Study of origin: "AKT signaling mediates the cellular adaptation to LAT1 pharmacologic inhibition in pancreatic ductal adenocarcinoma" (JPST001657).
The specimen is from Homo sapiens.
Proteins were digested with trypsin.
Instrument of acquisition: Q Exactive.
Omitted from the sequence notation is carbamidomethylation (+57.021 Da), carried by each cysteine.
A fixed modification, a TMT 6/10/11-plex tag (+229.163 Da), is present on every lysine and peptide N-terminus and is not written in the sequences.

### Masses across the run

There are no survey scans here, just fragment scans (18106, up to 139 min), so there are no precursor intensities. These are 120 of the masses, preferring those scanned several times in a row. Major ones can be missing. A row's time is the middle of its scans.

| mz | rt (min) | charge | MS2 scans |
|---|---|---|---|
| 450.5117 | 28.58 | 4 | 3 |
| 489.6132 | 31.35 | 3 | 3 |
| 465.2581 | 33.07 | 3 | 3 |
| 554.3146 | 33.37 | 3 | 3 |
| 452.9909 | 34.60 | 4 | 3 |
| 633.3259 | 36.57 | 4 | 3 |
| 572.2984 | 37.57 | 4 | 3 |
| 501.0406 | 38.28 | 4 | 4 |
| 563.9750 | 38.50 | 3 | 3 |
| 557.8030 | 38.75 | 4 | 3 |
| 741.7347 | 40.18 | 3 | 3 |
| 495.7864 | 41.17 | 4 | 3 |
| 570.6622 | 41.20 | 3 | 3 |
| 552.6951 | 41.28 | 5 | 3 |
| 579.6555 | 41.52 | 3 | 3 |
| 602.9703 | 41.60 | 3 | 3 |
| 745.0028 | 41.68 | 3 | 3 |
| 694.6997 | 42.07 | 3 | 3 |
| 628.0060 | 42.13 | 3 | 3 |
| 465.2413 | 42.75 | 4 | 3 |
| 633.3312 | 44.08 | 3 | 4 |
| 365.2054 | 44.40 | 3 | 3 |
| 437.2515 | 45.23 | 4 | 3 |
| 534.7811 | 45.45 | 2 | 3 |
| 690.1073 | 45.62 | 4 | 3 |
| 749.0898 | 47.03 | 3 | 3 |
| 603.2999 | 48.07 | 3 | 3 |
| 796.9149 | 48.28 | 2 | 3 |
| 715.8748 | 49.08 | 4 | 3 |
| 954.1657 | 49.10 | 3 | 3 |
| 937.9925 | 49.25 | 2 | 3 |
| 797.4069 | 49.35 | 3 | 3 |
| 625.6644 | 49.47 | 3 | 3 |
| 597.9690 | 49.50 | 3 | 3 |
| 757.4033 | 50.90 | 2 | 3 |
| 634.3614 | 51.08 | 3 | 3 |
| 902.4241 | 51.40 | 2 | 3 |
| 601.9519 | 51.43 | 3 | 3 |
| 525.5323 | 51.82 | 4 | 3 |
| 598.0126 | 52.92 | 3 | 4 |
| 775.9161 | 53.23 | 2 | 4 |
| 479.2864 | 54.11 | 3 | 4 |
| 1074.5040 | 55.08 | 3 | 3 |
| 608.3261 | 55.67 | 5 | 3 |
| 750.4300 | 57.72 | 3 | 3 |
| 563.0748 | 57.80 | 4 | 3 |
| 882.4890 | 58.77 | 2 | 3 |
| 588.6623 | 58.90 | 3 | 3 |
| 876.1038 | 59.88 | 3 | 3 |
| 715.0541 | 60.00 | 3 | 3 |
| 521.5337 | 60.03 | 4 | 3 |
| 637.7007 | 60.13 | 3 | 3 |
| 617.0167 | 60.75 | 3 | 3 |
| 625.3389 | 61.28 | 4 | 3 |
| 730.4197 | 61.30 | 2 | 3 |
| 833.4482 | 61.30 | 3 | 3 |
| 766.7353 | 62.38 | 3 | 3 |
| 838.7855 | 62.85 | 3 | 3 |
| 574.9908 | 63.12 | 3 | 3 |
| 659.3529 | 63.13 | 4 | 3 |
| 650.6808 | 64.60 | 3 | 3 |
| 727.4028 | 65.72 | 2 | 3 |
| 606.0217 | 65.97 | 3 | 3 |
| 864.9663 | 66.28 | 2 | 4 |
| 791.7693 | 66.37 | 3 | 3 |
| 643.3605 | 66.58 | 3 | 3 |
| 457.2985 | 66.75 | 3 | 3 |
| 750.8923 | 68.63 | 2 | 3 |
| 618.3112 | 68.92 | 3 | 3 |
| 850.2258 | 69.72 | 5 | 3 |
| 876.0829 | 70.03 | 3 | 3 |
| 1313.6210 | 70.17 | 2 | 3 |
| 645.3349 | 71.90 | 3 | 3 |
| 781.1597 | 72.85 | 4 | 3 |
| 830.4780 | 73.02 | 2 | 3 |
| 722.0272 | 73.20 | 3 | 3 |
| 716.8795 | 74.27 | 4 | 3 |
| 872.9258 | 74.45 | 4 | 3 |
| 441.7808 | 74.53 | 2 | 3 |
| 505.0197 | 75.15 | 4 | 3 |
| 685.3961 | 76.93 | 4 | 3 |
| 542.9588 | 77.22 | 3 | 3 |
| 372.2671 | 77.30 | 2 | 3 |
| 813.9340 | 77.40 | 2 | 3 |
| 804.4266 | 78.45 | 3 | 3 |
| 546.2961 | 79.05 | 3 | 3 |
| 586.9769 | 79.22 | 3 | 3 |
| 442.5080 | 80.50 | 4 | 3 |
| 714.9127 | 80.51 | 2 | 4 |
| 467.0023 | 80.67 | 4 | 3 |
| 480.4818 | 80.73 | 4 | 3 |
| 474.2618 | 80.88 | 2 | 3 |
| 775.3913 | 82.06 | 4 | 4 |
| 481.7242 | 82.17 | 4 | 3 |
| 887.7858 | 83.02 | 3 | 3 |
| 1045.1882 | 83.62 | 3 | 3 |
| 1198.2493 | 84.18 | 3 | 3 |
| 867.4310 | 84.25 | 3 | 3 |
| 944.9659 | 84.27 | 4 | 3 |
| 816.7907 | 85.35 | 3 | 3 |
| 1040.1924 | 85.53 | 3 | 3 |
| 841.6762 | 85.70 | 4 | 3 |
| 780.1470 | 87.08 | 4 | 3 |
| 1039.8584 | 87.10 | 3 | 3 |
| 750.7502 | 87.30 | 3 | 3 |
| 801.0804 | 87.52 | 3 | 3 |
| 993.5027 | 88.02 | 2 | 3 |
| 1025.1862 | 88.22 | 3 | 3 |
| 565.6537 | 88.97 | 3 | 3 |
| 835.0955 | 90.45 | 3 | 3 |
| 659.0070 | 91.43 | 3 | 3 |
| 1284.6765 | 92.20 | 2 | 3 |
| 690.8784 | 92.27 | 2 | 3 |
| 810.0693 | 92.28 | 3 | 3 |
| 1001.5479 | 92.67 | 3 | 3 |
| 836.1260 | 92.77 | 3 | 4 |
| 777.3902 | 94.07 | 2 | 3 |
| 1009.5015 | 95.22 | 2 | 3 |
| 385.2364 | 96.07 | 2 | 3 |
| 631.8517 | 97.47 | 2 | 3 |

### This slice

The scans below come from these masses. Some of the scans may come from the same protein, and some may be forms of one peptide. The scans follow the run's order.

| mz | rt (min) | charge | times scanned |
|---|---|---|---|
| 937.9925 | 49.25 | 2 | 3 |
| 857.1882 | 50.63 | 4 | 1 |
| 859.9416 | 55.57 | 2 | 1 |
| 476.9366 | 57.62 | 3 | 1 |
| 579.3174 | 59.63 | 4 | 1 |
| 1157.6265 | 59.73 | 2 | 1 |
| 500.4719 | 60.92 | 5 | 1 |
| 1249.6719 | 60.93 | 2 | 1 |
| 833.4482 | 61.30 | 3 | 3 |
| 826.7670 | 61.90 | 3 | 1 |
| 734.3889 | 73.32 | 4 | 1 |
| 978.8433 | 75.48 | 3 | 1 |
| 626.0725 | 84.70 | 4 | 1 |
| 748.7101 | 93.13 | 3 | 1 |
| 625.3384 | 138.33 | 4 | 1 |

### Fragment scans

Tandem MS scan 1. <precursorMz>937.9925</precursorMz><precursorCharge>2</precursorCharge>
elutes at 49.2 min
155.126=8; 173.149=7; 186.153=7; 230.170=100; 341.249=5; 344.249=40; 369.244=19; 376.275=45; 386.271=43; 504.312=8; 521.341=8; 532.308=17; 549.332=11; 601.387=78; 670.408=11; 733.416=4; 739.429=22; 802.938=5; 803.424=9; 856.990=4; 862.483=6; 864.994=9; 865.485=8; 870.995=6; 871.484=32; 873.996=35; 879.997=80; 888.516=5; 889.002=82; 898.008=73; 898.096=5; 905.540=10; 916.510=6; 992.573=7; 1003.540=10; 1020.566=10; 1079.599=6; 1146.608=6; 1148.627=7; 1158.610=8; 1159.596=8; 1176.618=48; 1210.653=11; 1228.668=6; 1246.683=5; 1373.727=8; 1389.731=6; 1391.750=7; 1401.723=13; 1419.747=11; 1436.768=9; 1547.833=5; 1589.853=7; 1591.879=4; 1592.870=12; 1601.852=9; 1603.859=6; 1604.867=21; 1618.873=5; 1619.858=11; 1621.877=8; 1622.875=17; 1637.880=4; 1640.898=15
What each peak is:
376.28,y(1)
601.39,y(3)
386.27,b(1)
549.33,b(2)
733.42,b(4)
1020.57,b(7)
670.41,y(4)-H3PO4
1228.67,y(10)-H3PO4
532.31,b(2)-NH3
803.42,b(5)-NH3
916.51,b(6)-NH3
1003.54,b(7)-NH3
1176.62,b(9)-H3PO4
1401.72,b(11)-H3PO4
521.34,a(2)
992.57,a(7)
889.00,precursor-H3PO4^2
230.17,tag ion
First choice: RYPSSISSS[Phospho]PQK 0.90; alternatively RYPSSISS[Phospho]SPQK 0.05
The peaks do not settle the modification site.
From: Ubiquitin-associated protein 2-like (UBAP2L, Q14157)

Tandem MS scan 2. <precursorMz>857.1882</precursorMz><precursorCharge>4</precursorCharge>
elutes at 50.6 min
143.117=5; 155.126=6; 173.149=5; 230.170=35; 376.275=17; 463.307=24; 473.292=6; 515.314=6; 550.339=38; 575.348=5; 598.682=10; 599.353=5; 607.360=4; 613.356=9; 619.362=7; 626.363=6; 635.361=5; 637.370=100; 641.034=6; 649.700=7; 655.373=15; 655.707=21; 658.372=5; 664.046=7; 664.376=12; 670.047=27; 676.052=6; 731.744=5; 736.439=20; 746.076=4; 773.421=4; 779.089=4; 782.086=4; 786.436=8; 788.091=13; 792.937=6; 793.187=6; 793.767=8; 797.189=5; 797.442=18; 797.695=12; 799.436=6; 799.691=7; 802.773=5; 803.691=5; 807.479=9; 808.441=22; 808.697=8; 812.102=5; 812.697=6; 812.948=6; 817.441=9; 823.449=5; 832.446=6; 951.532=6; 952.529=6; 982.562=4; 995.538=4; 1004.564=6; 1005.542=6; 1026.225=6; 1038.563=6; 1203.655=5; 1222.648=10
What each peak is:
376.28,y(1)
463.31,y(2)
550.34,y(3)
637.37,y(4)
736.44,y(5)
807.48,y(6)
951.53,y(8)
1038.56,y(9)
1222.65,y(11)
515.31,b(2)
619.36,y(4)-H2O
230.17,tag ion
952.53,y(8) M+1
First choice: ERPVQS[Phospho]LKTSRDTS[Phospho]PSSGSAVSSSK 0.15; alternatively ERPVQSLKTS[Phospho]RDTS[Phospho]PSSGSAVSSSK 0.15; alternatively ERPVQSLKT[Phospho]SRDTS[Phospho]PSSGSAVSSSK 0.10; alternatively ERPVQSLKTSRDT[Phospho]S[Phospho]PSSGSAVSSSK 0.10; alternatively other 0.50
The peaks do not settle the modification site.
From: Periphilin-1 (PPHLN1, Q8NEY8), if the peptide is right

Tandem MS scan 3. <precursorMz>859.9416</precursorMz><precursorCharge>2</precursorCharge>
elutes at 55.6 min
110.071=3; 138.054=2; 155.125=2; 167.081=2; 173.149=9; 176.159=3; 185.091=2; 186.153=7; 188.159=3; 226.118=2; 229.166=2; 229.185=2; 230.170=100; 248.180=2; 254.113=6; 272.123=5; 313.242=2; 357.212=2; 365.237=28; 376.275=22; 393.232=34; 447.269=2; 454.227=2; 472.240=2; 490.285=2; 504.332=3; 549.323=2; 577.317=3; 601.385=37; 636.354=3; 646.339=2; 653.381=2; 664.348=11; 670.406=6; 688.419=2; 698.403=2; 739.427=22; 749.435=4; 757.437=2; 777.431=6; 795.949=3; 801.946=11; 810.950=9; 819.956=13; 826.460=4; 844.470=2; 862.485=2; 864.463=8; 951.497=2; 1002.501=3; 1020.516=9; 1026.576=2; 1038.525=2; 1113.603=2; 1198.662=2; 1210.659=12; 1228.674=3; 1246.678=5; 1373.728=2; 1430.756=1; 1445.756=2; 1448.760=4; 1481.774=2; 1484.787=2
Relative to scan 1, the neutral mass is about 156.10 Da lighter. The peaks in common include scan 1's y(1) and y(3). Shifted by that mass: that scan's b(2) to 393.23 (b(1) here), b(4) to 577.32 (b(3) here), b(7) to 864.46 (b(6) here).
What each peak is:
376.28,y(1)
504.33,y(2)
601.39,y(3)
393.23,b(1)
490.29,b(2)
577.32,b(3)
664.35,b(4)
777.43,b(5)
864.46,b(6)
951.50,b(7)
670.41,y(4)-H3PO4
757.44,y(5)-H3PO4
844.47,y(6)-H3PO4
1228.67,y(10)-H3PO4
646.34,b(4)-H2O
1020.52,b(8)-H3PO4
365.24,a(1)
549.32,a(3)
636.35,a(4)
749.44,a(5)
810.95,precursor-H3PO4^2
167.08,internal-PS-H2O
185.09,internal-PS
226.12,internal-PQ
254.11,internal-PSS-H2O
272.12,internal-PSS
472.24,internal-PSSIS
230.17,tag ion
First choice: YPSSISSS[Phospho]PQK 0.95
From: Ubiquitin-associated protein 2-like (UBAP2L, Q14157)

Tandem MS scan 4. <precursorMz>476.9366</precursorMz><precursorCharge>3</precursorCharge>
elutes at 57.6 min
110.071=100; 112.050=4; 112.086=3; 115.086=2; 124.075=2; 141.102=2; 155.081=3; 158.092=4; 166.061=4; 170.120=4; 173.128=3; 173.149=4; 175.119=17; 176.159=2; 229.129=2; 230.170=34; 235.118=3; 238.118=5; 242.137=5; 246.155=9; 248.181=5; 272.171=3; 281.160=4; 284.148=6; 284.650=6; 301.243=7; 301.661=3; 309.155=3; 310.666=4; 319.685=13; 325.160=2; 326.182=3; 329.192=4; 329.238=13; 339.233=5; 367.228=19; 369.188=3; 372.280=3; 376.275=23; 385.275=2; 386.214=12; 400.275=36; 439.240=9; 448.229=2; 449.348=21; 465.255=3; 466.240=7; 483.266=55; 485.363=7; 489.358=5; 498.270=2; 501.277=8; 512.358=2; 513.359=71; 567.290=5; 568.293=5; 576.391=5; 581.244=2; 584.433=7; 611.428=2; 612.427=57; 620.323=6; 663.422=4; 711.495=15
What each peak is:
175.12,y(1)
246.16,y(2)
581.24,y(5)
329.24,b(1)
400.28,b(2)
513.36,b(3)
612.43,b(4)
711.50,b(5)
158.09,y(1)-NH3
229.13,y(2)-NH3
329.19,y(3)-H3PO4
386.21,y(4)-H3PO4
483.27,y(5)-H3PO4
242.14,y(5)-H3PO4^2
620.32,y(6)-H3PO4
310.67,y(6)-H3PO4^2
301.24,a(1)
372.28,a(2)
485.36,a(3)
584.43,a(4)
155.08,internal-PG
235.12,internal-HP
110.07,immonium H
112.09,immonium R-NH3
230.17,tag ion
First choice: VALVVHPGT[Phospho]AR 0.99
From: Syntaxin-4 (STX4, Q12846)

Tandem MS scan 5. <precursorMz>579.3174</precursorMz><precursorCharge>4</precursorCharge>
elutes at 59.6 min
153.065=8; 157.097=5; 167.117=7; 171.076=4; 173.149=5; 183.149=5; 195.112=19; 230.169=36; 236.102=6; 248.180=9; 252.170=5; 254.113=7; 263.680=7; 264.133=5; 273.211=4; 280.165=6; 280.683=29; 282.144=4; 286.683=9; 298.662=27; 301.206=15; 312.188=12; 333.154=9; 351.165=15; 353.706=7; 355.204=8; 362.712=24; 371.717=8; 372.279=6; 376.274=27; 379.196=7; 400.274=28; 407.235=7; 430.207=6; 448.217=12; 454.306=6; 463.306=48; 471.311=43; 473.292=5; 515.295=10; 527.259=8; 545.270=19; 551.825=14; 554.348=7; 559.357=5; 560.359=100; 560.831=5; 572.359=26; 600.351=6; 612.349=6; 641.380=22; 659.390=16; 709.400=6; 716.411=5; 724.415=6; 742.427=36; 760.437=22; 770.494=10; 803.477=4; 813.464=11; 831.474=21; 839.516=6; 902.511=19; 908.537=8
What each peak is:
376.27,y(1)
463.31,y(2)
560.36,y(3)
280.68,y(3)^2
770.49,y(5)
301.21,b(1)
400.27,b(2)
471.31,b(3)
572.36,b(4)
659.39,b(5)
760.44,b(6)
831.47,b(7)
902.51,b(8)
839.52,y(6)-H3PO4
560.83,y(9)-H3PO4^2
554.35,b(4)-H2O
641.38,b(5)-H2O
742.43,b(6)-H2O
813.46,b(7)-H2O
273.21,a(1)
372.28,a(2)
803.48,a(7)
167.12,internal-PP-CO
195.11,internal-PP
264.13,internal-PPS-H2O
282.14,internal-PPS
379.20,internal-PPPS
230.17,tag ion
First choice: AVATSTAAPPPPSS[Phospho]PLPSK 0.90; alternatively AVATSTAAPPPPS[Phospho]SPLPSK 0.10
The peaks do not settle the modification site.
From: Ubiquitin-associated protein 2-like (UBAP2L, Q14157)

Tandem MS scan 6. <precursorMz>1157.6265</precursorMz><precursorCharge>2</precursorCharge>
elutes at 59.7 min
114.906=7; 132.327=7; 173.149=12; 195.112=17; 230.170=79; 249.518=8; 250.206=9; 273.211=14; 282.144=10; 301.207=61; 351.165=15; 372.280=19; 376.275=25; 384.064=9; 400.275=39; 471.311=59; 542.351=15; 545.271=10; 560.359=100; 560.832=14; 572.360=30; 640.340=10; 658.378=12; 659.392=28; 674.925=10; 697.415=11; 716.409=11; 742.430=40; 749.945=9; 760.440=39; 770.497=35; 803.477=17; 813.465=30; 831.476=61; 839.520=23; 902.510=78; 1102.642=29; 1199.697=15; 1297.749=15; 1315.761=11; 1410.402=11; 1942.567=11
The same neutral mass as scan 5, at another charge and at about the same time. The peaks in common include that scan's b(4), b(5), b(6), b(7), b(8), y(1), y(3) and y(5).
What each peak is:
376.28,y(1)
560.36,y(3)
770.50,y(5)
301.21,b(1)
400.28,b(2)
471.31,b(3)
572.36,b(4)
659.39,b(5)
760.44,b(6)
831.48,b(7)
902.51,b(8)
542.35,y(3)-H2O
839.52,y(6)-H3PO4
560.83,y(9)-H3PO4^2
742.43,b(6)-H2O
813.47,b(7)-H2O
273.21,a(1)
372.28,a(2)
803.48,a(7)
195.11,internal-PP
282.14,internal-PPS
230.17,tag ion
First choice: AVATSTAAPPPPSS[Phospho]PLPSK 0.95
From: Ubiquitin-associated protein 2-like (UBAP2L, Q14157)

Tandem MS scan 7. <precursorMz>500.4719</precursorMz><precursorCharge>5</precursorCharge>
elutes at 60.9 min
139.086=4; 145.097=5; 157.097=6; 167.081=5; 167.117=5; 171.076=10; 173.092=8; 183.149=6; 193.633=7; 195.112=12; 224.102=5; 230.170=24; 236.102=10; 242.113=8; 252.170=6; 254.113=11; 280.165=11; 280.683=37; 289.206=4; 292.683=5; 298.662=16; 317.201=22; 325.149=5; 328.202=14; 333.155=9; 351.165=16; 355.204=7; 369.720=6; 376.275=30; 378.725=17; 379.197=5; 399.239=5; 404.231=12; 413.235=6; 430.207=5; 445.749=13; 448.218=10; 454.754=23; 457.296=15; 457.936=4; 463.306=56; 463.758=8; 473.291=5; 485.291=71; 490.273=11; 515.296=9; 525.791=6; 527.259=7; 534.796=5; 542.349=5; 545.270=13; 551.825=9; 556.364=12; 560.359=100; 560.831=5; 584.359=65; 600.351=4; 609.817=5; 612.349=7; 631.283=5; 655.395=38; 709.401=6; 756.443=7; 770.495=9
Compared with scan 5, the neutral mass is about 184.08 Da heavier. Shared peaks include that scan's y(1), y(2), y(3), y(3)^2 and y(5). Moved by the same mass: scan 5's b(1) to 485.29 (b(3) here), b(2) to 584.36 (b(4) here), b(3) to 655.40 (b(5) here), b(4) to 756.44 (b(6) here).
What each peak is:
376.28,y(1)
463.31,y(2)
560.36,y(3)
280.68,y(3)^2
770.50,y(5)
317.20,b(1)
485.29,b(3)
584.36,b(4)
655.40,b(5)
756.44,b(6)
542.35,y(3)-H2O
560.83,y(9)-H2O^2
289.21,a(1)
457.30,a(3)
556.36,a(4)
145.10,internal-AT-CO
167.12,internal-PP-CO
173.09,internal-AT
195.11,internal-PP
379.20,internal-PPPS
230.17,tag ion
First choice: SPAVATS[Phospho]TAAPPPPSSPLPSK 0.70; alternatively SPAVATST[Phospho]AAPPPPSSPLPSK 0.10; alternatively SPAVATSTAAPPPPSS[Phospho]PLPSK 0.10; alternatively other 0.10
The peaks do not settle the modification site.
From: Ubiquitin-associated protein 2-like (UBAP2L, Q14157)

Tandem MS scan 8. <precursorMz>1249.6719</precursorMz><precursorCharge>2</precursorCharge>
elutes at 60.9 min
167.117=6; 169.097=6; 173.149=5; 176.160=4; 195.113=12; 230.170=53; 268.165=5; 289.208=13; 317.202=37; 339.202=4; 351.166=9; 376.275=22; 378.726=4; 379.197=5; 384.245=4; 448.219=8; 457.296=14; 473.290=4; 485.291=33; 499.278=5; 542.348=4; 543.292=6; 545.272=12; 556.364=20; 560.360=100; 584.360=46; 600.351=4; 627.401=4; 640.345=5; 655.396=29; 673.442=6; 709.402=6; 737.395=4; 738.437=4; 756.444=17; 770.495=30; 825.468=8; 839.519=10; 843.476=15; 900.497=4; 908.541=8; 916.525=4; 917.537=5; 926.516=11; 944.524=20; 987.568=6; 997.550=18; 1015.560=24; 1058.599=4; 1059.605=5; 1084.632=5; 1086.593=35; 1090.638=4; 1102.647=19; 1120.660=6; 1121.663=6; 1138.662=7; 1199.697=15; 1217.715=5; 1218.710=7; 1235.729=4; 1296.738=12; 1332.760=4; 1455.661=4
Relative to scan 5, the neutral mass is about 184.09 Da heavier. The peaks in common include that scan's y(1), y(3) and y(5). Moved by the same mass: scan 5's b(1) to 485.29 (b(3) here), b(2) to 584.36 (b(4) here), b(3) to 655.40 (b(5) here), b(4) to 756.44 (b(6) here), b(5) to 843.48 (b(7) here).
What each peak is:
376.28,y(1)
560.36,y(3)
673.44,y(4)
770.50,y(5)
317.20,b(1)
485.29,b(3)
584.36,b(4)
655.40,b(5)
756.44,b(6)
843.48,b(7)
944.52,b(8)
1015.56,b(9)
1086.59,b(10)
542.35,y(3)-H2O
839.52,y(6)-H3PO4
1120.66,y(9)-H3PO4
1217.72,y(10)-H3PO4
738.44,b(6)-H2O
825.47,b(7)-H2O
926.52,b(8)-H2O
997.55,b(9)-H2O
289.21,a(1)
457.30,a(3)
556.36,a(4)
627.40,a(5)
916.53,a(8)
987.57,a(9)
1058.60,a(10)
167.12,internal-PP-CO
169.10,internal-PA
195.11,internal-PP
268.17,internal-PAV
339.20,internal-PAVA
379.20,internal-PPPS
230.17,tag ion
917.54,a(8) M+1
1121.66,y(9)-H3PO4 M+1
1218.71,y(10)-H3PO4 M+1
First choice: SPAVATSTAAPPPPSS[Phospho]PLPSK 0.95
From: Ubiquitin-associated protein 2-like (UBAP2L, Q14157)

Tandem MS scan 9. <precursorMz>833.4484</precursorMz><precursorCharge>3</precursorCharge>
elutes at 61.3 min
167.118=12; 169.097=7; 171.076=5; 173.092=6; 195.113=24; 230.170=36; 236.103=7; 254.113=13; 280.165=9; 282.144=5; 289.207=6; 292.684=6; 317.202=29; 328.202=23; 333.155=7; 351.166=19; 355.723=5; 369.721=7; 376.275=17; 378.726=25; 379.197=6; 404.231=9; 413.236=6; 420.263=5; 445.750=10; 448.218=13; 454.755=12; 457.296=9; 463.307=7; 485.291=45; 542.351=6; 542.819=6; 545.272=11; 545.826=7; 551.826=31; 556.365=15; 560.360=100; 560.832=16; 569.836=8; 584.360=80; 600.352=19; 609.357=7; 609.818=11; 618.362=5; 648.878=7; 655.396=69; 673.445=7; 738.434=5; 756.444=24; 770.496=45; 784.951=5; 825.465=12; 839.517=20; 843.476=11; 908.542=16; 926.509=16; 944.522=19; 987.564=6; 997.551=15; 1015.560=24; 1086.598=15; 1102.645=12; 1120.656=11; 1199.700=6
Same neutral mass as scan 8, at another charge and at about the same time. Recurring here: that scan's b(7), b(8), b(9), b(10), y(1), y(3), y(4) and y(5).
What each peak is:
376.28,y(1)
463.31,y(2)
560.36,y(3)
673.45,y(4)
770.50,y(5)
609.82,y(9)^2
317.20,b(1)
485.29,b(3)
584.36,b(4)
655.40,b(5)
756.44,b(6)
843.48,b(7)
944.52,b(8)
1015.56,b(9)
1086.60,b(10)
542.35,y(3)-H2O
839.52,y(6)-H3PO4
420.26,y(6)-H3PO4^2
1120.66,y(9)-H3PO4
560.83,y(9)-H3PO4^2
609.36,y(10)-H3PO4^2
738.43,b(6)-H2O
825.47,b(7)-H2O
926.51,b(8)-H2O
997.55,b(9)-H2O
289.21,a(1)
457.30,a(3)
556.37,a(4)
987.56,a(9)
167.12,internal-PP-CO
169.10,internal-PA
173.09,internal-AT
195.11,internal-PP
282.14,internal-PPS
379.20,internal-PPPS
230.17,tag ion
First choice: SPAVATSTAAPPPPSS[Phospho]PLPSK 0.98
From: Ubiquitin-associated protein 2-like (UBAP2L, Q14157)

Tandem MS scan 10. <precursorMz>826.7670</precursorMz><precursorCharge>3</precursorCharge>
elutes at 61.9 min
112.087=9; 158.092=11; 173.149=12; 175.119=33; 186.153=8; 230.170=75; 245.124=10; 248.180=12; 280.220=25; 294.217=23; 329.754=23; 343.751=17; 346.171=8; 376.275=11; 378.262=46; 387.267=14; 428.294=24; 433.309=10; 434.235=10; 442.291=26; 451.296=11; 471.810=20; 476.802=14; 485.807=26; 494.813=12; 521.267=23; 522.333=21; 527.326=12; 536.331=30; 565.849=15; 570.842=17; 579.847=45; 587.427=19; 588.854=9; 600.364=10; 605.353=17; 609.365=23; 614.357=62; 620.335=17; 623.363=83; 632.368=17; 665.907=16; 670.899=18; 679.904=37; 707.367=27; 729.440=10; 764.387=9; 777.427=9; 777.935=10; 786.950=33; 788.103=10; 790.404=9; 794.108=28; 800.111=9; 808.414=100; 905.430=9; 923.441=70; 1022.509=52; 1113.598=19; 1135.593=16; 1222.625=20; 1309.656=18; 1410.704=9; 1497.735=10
What each peak is:
175.12,y(1)
434.24,y(4)
521.27,y(5)
620.34,y(6)
707.37,y(7)
808.41,y(8)
923.44,y(9)
1022.51,y(10)
1135.59,y(11)
1222.63,y(12)
1309.66,y(13)
1410.70,y(14)
1497.74,y(15)
587.43,b(1)
294.22,b(1)^2
343.75,b(2)^2
158.09,y(1)-NH3
245.12,y(2)-NH3
346.17,y(3)-NH3
790.40,y(8)-H2O
905.43,y(9)-H2O
378.26,b(3)-H3PO4^2
442.29,b(4)-H3PO4^2
485.81,b(5)-H3PO4^2
536.33,b(6)-H3PO4^2
579.85,b(7)-H3PO4^2
623.36,b(8)-H3PO4^2
679.90,b(9)-H3PO4^2
729.44,b(10)-H3PO4^2
786.95,b(11)-H3PO4^2
794.11,precursor-H3PO4^3
112.09,immonium R-NH3
230.17,tag ion
First choice: KVS[Phospho]QSTSSLVDTSVSATSR 0.75; alternatively KVSQS[Phospho]TSSLVDTSVSATSR 0.20
The peaks do not settle the modification site.
From: Patatin-like phospholipase domain-containing protein 6 (PNPLA6, Q8IY17)

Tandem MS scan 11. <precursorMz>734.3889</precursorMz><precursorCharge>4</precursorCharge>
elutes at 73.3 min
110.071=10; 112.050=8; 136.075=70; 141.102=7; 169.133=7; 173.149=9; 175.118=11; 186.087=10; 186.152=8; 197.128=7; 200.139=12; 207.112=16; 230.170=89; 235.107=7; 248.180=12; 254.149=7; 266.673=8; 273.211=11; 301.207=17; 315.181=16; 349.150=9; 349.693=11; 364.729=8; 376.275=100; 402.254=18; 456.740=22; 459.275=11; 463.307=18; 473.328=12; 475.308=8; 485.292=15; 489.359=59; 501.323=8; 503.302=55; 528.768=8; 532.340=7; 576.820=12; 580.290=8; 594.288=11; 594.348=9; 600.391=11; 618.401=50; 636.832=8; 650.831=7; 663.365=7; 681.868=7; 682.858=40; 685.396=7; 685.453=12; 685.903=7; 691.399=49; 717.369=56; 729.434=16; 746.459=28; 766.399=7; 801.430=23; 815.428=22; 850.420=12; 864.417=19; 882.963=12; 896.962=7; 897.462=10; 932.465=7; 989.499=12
What each peak is:
376.28,y(1)
489.36,y(2)
618.40,y(3)
746.46,y(4)
301.21,b(1)
402.25,b(2)
503.30,b(3)
576.82,b(9)^2
682.86,b(11)^2
864.42,b(14)^2
600.39,y(3)-H2O
729.43,y(4)-NH3
364.73,y(4)-H2O^2
485.29,b(3)-H2O
717.37,b(12)-H3PO4^2
815.43,b(14)-H3PO4^2
896.96,b(15)-H3PO4^2
989.50,b(17)-H3PO4^2
273.21,a(1)
475.31,a(3)
169.13,internal-PV-CO
186.09,internal-QG
197.13,internal-PV
207.11,internal-YA-CO
235.11,internal-YA
349.15,internal-YAN
136.08,immonium Y
230.17,tag ion
897.46,b(15)-H3PO4^2 M+1
First choice: ATTPPNQGRPDS[Phospho]PVYANLQELK 0.90
From: Rho GTPase-activating protein 12 (ARHGAP12, Q8IWW6)

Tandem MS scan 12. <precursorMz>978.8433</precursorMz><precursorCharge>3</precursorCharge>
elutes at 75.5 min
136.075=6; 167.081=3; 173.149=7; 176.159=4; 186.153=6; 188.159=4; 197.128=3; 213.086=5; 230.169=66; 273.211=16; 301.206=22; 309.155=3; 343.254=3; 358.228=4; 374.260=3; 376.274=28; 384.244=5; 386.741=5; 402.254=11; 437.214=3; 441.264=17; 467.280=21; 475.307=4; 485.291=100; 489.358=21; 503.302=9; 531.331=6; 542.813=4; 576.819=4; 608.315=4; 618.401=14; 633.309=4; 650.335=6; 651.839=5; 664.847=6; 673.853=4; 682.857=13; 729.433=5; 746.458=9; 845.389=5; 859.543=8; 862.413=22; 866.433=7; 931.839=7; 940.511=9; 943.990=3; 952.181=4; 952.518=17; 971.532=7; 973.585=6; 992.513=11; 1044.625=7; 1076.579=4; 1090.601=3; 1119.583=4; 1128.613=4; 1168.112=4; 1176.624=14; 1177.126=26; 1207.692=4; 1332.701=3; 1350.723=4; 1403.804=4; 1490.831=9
The same neutral mass as scan 11, at another charge, but 2 min later. The peaks in common include that scan's b(2), b(3), b(9)^2, b(11)^2, y(1), y(2), y(3) and y(4).
What each peak is:
376.27,y(1)
489.36,y(2)
618.40,y(3)
746.46,y(4)
859.54,y(5)
973.59,y(6)
1044.63,y(7)
1207.69,y(8)
1403.80,y(10)
301.21,b(1)
402.25,b(2)
503.30,b(3)
576.82,b(9)^2
682.86,b(11)^2
729.43,y(4)-NH3
384.24,b(2)-H2O
485.29,b(3)-H2O
673.85,b(11)-H2O^2
273.21,a(1)
374.26,a(2)
475.31,a(3)
197.13,internal-PV
213.09,internal-PD
309.16,internal-PPN
437.21,internal-PPNQ
650.34,internal-PPNQGR
136.08,immonium Y
230.17,tag ion
First choice: ATTPPNQGRPDS[Phospho]PVYANLQELK 0.85; alternatively ATT[Phospho]PPNQGRPDSPVYANLQELK 0.10
The peaks do not settle the modification site.
From: Rho GTPase-activating protein 12 (ARHGAP12, Q8IWW6)

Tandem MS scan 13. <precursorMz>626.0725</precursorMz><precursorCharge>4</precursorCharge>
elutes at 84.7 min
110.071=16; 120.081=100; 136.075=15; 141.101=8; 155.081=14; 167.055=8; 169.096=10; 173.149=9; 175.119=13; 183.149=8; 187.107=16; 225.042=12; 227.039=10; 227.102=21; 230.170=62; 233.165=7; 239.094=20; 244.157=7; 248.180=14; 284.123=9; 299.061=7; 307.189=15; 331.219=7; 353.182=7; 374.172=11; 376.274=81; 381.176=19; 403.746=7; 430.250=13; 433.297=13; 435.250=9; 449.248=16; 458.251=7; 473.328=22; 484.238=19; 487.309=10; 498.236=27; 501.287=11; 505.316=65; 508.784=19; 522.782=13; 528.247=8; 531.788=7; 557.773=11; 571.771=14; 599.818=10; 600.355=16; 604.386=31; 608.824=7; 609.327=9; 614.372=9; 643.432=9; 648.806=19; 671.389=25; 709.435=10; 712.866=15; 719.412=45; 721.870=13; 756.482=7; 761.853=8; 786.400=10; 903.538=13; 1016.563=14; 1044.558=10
What each peak is:
376.27,y(1)
505.32,y(2)
604.39,y(3)
719.41,y(4)
331.22,b(1)
498.24,b(6)^2
571.77,b(7)^2
648.81,b(9)^2
761.85,b(11)^2
487.31,y(2)-H2O
244.16,y(2)-H2O^2
449.25,b(6)-H3PO4^2
1044.56,b(7)-H3PO4
522.78,b(7)-H3PO4^2
599.82,b(9)-H3PO4^2
712.87,b(11)-H3PO4^2
786.40,b(12)-H3PO4^2
155.08,internal-PG
227.10,internal-PE
284.12,internal-GPE
374.17,internal-PEF
381.18,internal-PGPE
528.25,internal-PGPEF
110.07,immonium H
120.08,immonium F
230.17,tag ion
First choice: TRS[Phospho]FGHFPGPEFLDVEK 0.75; alternatively T[Phospho]RSFGHFPGPEFLDVEK 0.25
The peaks do not settle the modification site.
From: Rho GTPase-activating protein 12 (ARHGAP12, Q8IWW6)

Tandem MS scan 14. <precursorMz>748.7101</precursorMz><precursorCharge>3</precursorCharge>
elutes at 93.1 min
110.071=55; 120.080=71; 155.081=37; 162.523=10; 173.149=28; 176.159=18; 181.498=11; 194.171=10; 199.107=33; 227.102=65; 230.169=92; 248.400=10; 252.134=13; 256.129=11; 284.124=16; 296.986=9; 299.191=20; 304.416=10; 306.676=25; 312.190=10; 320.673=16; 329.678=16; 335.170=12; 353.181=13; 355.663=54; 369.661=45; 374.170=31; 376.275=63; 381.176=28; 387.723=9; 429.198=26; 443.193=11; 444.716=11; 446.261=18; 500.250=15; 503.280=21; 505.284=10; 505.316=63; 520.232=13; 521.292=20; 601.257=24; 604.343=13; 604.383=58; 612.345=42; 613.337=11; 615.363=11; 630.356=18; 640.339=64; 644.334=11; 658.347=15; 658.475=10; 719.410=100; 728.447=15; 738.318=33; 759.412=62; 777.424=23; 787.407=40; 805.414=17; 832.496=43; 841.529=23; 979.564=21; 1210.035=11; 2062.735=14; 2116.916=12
What each peak is:
376.28,y(1)
505.32,y(2)
604.38,y(3)
719.41,y(4)
832.50,y(5)
979.56,y(6)
601.26,b(3)
738.32,b(4)
369.66,b(4)^2
443.19,b(5)^2
520.23,b(7)^2
446.26,b(2)-H3PO4
503.28,b(3)-H3PO4
640.34,b(4)-H3PO4
320.67,b(4)-H3PO4^2
787.41,b(5)-H3PO4
155.08,internal-PG
199.11,internal-PE-CO
227.10,internal-PE
252.13,internal-PGP
284.12,internal-GPE
374.17,internal-PEF
381.18,internal-PGPE
110.07,immonium H
120.08,immonium F
230.17,tag ion
First choice: S[Phospho]FGHFPGPEFLDVEK 0.99
From: Rho GTPase-activating protein 12 (ARHGAP12, Q8IWW6)

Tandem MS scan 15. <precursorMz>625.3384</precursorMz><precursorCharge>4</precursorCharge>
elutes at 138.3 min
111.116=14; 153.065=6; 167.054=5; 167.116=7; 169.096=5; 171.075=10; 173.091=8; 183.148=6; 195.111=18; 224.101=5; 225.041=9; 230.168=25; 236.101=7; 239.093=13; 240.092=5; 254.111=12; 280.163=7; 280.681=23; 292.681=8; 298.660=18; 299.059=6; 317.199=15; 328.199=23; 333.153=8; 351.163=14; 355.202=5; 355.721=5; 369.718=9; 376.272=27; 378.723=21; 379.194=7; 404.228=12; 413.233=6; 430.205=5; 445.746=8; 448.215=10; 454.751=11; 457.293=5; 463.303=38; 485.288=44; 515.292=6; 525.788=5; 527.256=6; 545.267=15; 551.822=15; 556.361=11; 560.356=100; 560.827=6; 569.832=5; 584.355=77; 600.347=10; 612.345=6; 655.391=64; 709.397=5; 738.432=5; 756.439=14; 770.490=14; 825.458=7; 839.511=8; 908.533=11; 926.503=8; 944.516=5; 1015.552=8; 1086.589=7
The same neutral mass as scan 9, at another charge, but 77 min later. Shared peaks include that scan's b(6), b(8), b(9), b(10), y(1), y(2), y(3) and y(5).
What each peak is:
376.27,y(1)
463.30,y(2)
560.36,y(3)
280.68,y(3)^2
770.49,y(5)
317.20,b(1)
485.29,b(3)
584.36,b(4)
655.39,b(5)
756.44,b(6)
944.52,b(8)
1015.55,b(9)
1086.59,b(10)
839.51,y(6)-H3PO4
560.83,y(9)-H3PO4^2
738.43,b(6)-H2O
825.46,b(7)-H2O
926.50,b(8)-H2O
457.29,a(3)
556.36,a(4)
167.12,internal-PP-CO
169.10,internal-PA
173.09,internal-AT
195.11,internal-PP
379.19,internal-PPPS
230.17,tag ion
First choice: SPAVATSTAAPPPPSS[Phospho]PLPSK 0.90; alternatively SPAVATSTAAPPPPS[Phospho]SPLPSK 0.10
The peaks do not settle the modification site.
From: Ubiquitin-associated protein 2-like (UBAP2L, Q14157)

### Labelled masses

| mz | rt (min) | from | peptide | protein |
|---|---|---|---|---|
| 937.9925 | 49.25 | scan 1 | RYPSSISSS[Phospho]PQK (site uncertain) | UBAP2L |
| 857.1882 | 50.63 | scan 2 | ERPVQS[Phospho]LKTSRDTS[Phospho]PSSGSAVSSSK (only a guess) | PPHLN1, if the peptide is right |
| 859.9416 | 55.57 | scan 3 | YPSSISSS[Phospho]PQK | UBAP2L |
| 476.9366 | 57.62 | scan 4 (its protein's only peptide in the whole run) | VALVVHPGT[Phospho]AR | STX4 (rests on one peptide) |
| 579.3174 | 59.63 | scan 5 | AVATSTAAPPPPSS[Phospho]PLPSK (site uncertain) | UBAP2L |
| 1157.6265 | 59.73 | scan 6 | AVATSTAAPPPPSS[Phospho]PLPSK | UBAP2L |
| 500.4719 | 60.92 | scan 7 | SPAVATS[Phospho]TAAPPPPSSPLPSK (site uncertain) | UBAP2L |
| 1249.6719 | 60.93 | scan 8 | SPAVATSTAAPPPPSS[Phospho]PLPSK | UBAP2L |
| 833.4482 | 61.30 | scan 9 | SPAVATSTAAPPPPSS[Phospho]PLPSK | UBAP2L |
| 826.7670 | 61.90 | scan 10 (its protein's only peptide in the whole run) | KVS[Phospho]QSTSSLVDTSVSATSR (site uncertain) | PNPLA6 (rests on one peptide) |
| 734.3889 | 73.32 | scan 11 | ATTPPNQGRPDS[Phospho]PVYANLQELK | ARHGAP12 |
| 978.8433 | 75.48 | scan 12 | ATTPPNQGRPDS[Phospho]PVYANLQELK (site uncertain) | ARHGAP12 |
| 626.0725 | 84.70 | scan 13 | TRS[Phospho]FGHFPGPEFLDVEK (site uncertain) | ARHGAP12 |
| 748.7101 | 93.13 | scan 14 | S[Phospho]FGHFPGPEFLDVEK | ARHGAP12 |
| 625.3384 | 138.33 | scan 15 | SPAVATSTAAPPPPSS[Phospho]PLPSK (site uncertain) | UBAP2L |

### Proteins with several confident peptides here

- Scans 1, 3, 5, 6, 7, 8, 9 and 15: 4 peptides of Ubiquitin-associated protein 2-like (UBAP2L, Q14157). These scans cover residues 439-459 and 601-612 of its 1087 residues.
- Scans 11, 12, 13 and 14: 3 peptides of Rho GTPase-activating protein 12 (ARHGAP12, Q8IWW6). These scans cover residues 174-190 and 229-250 of its 846 residues.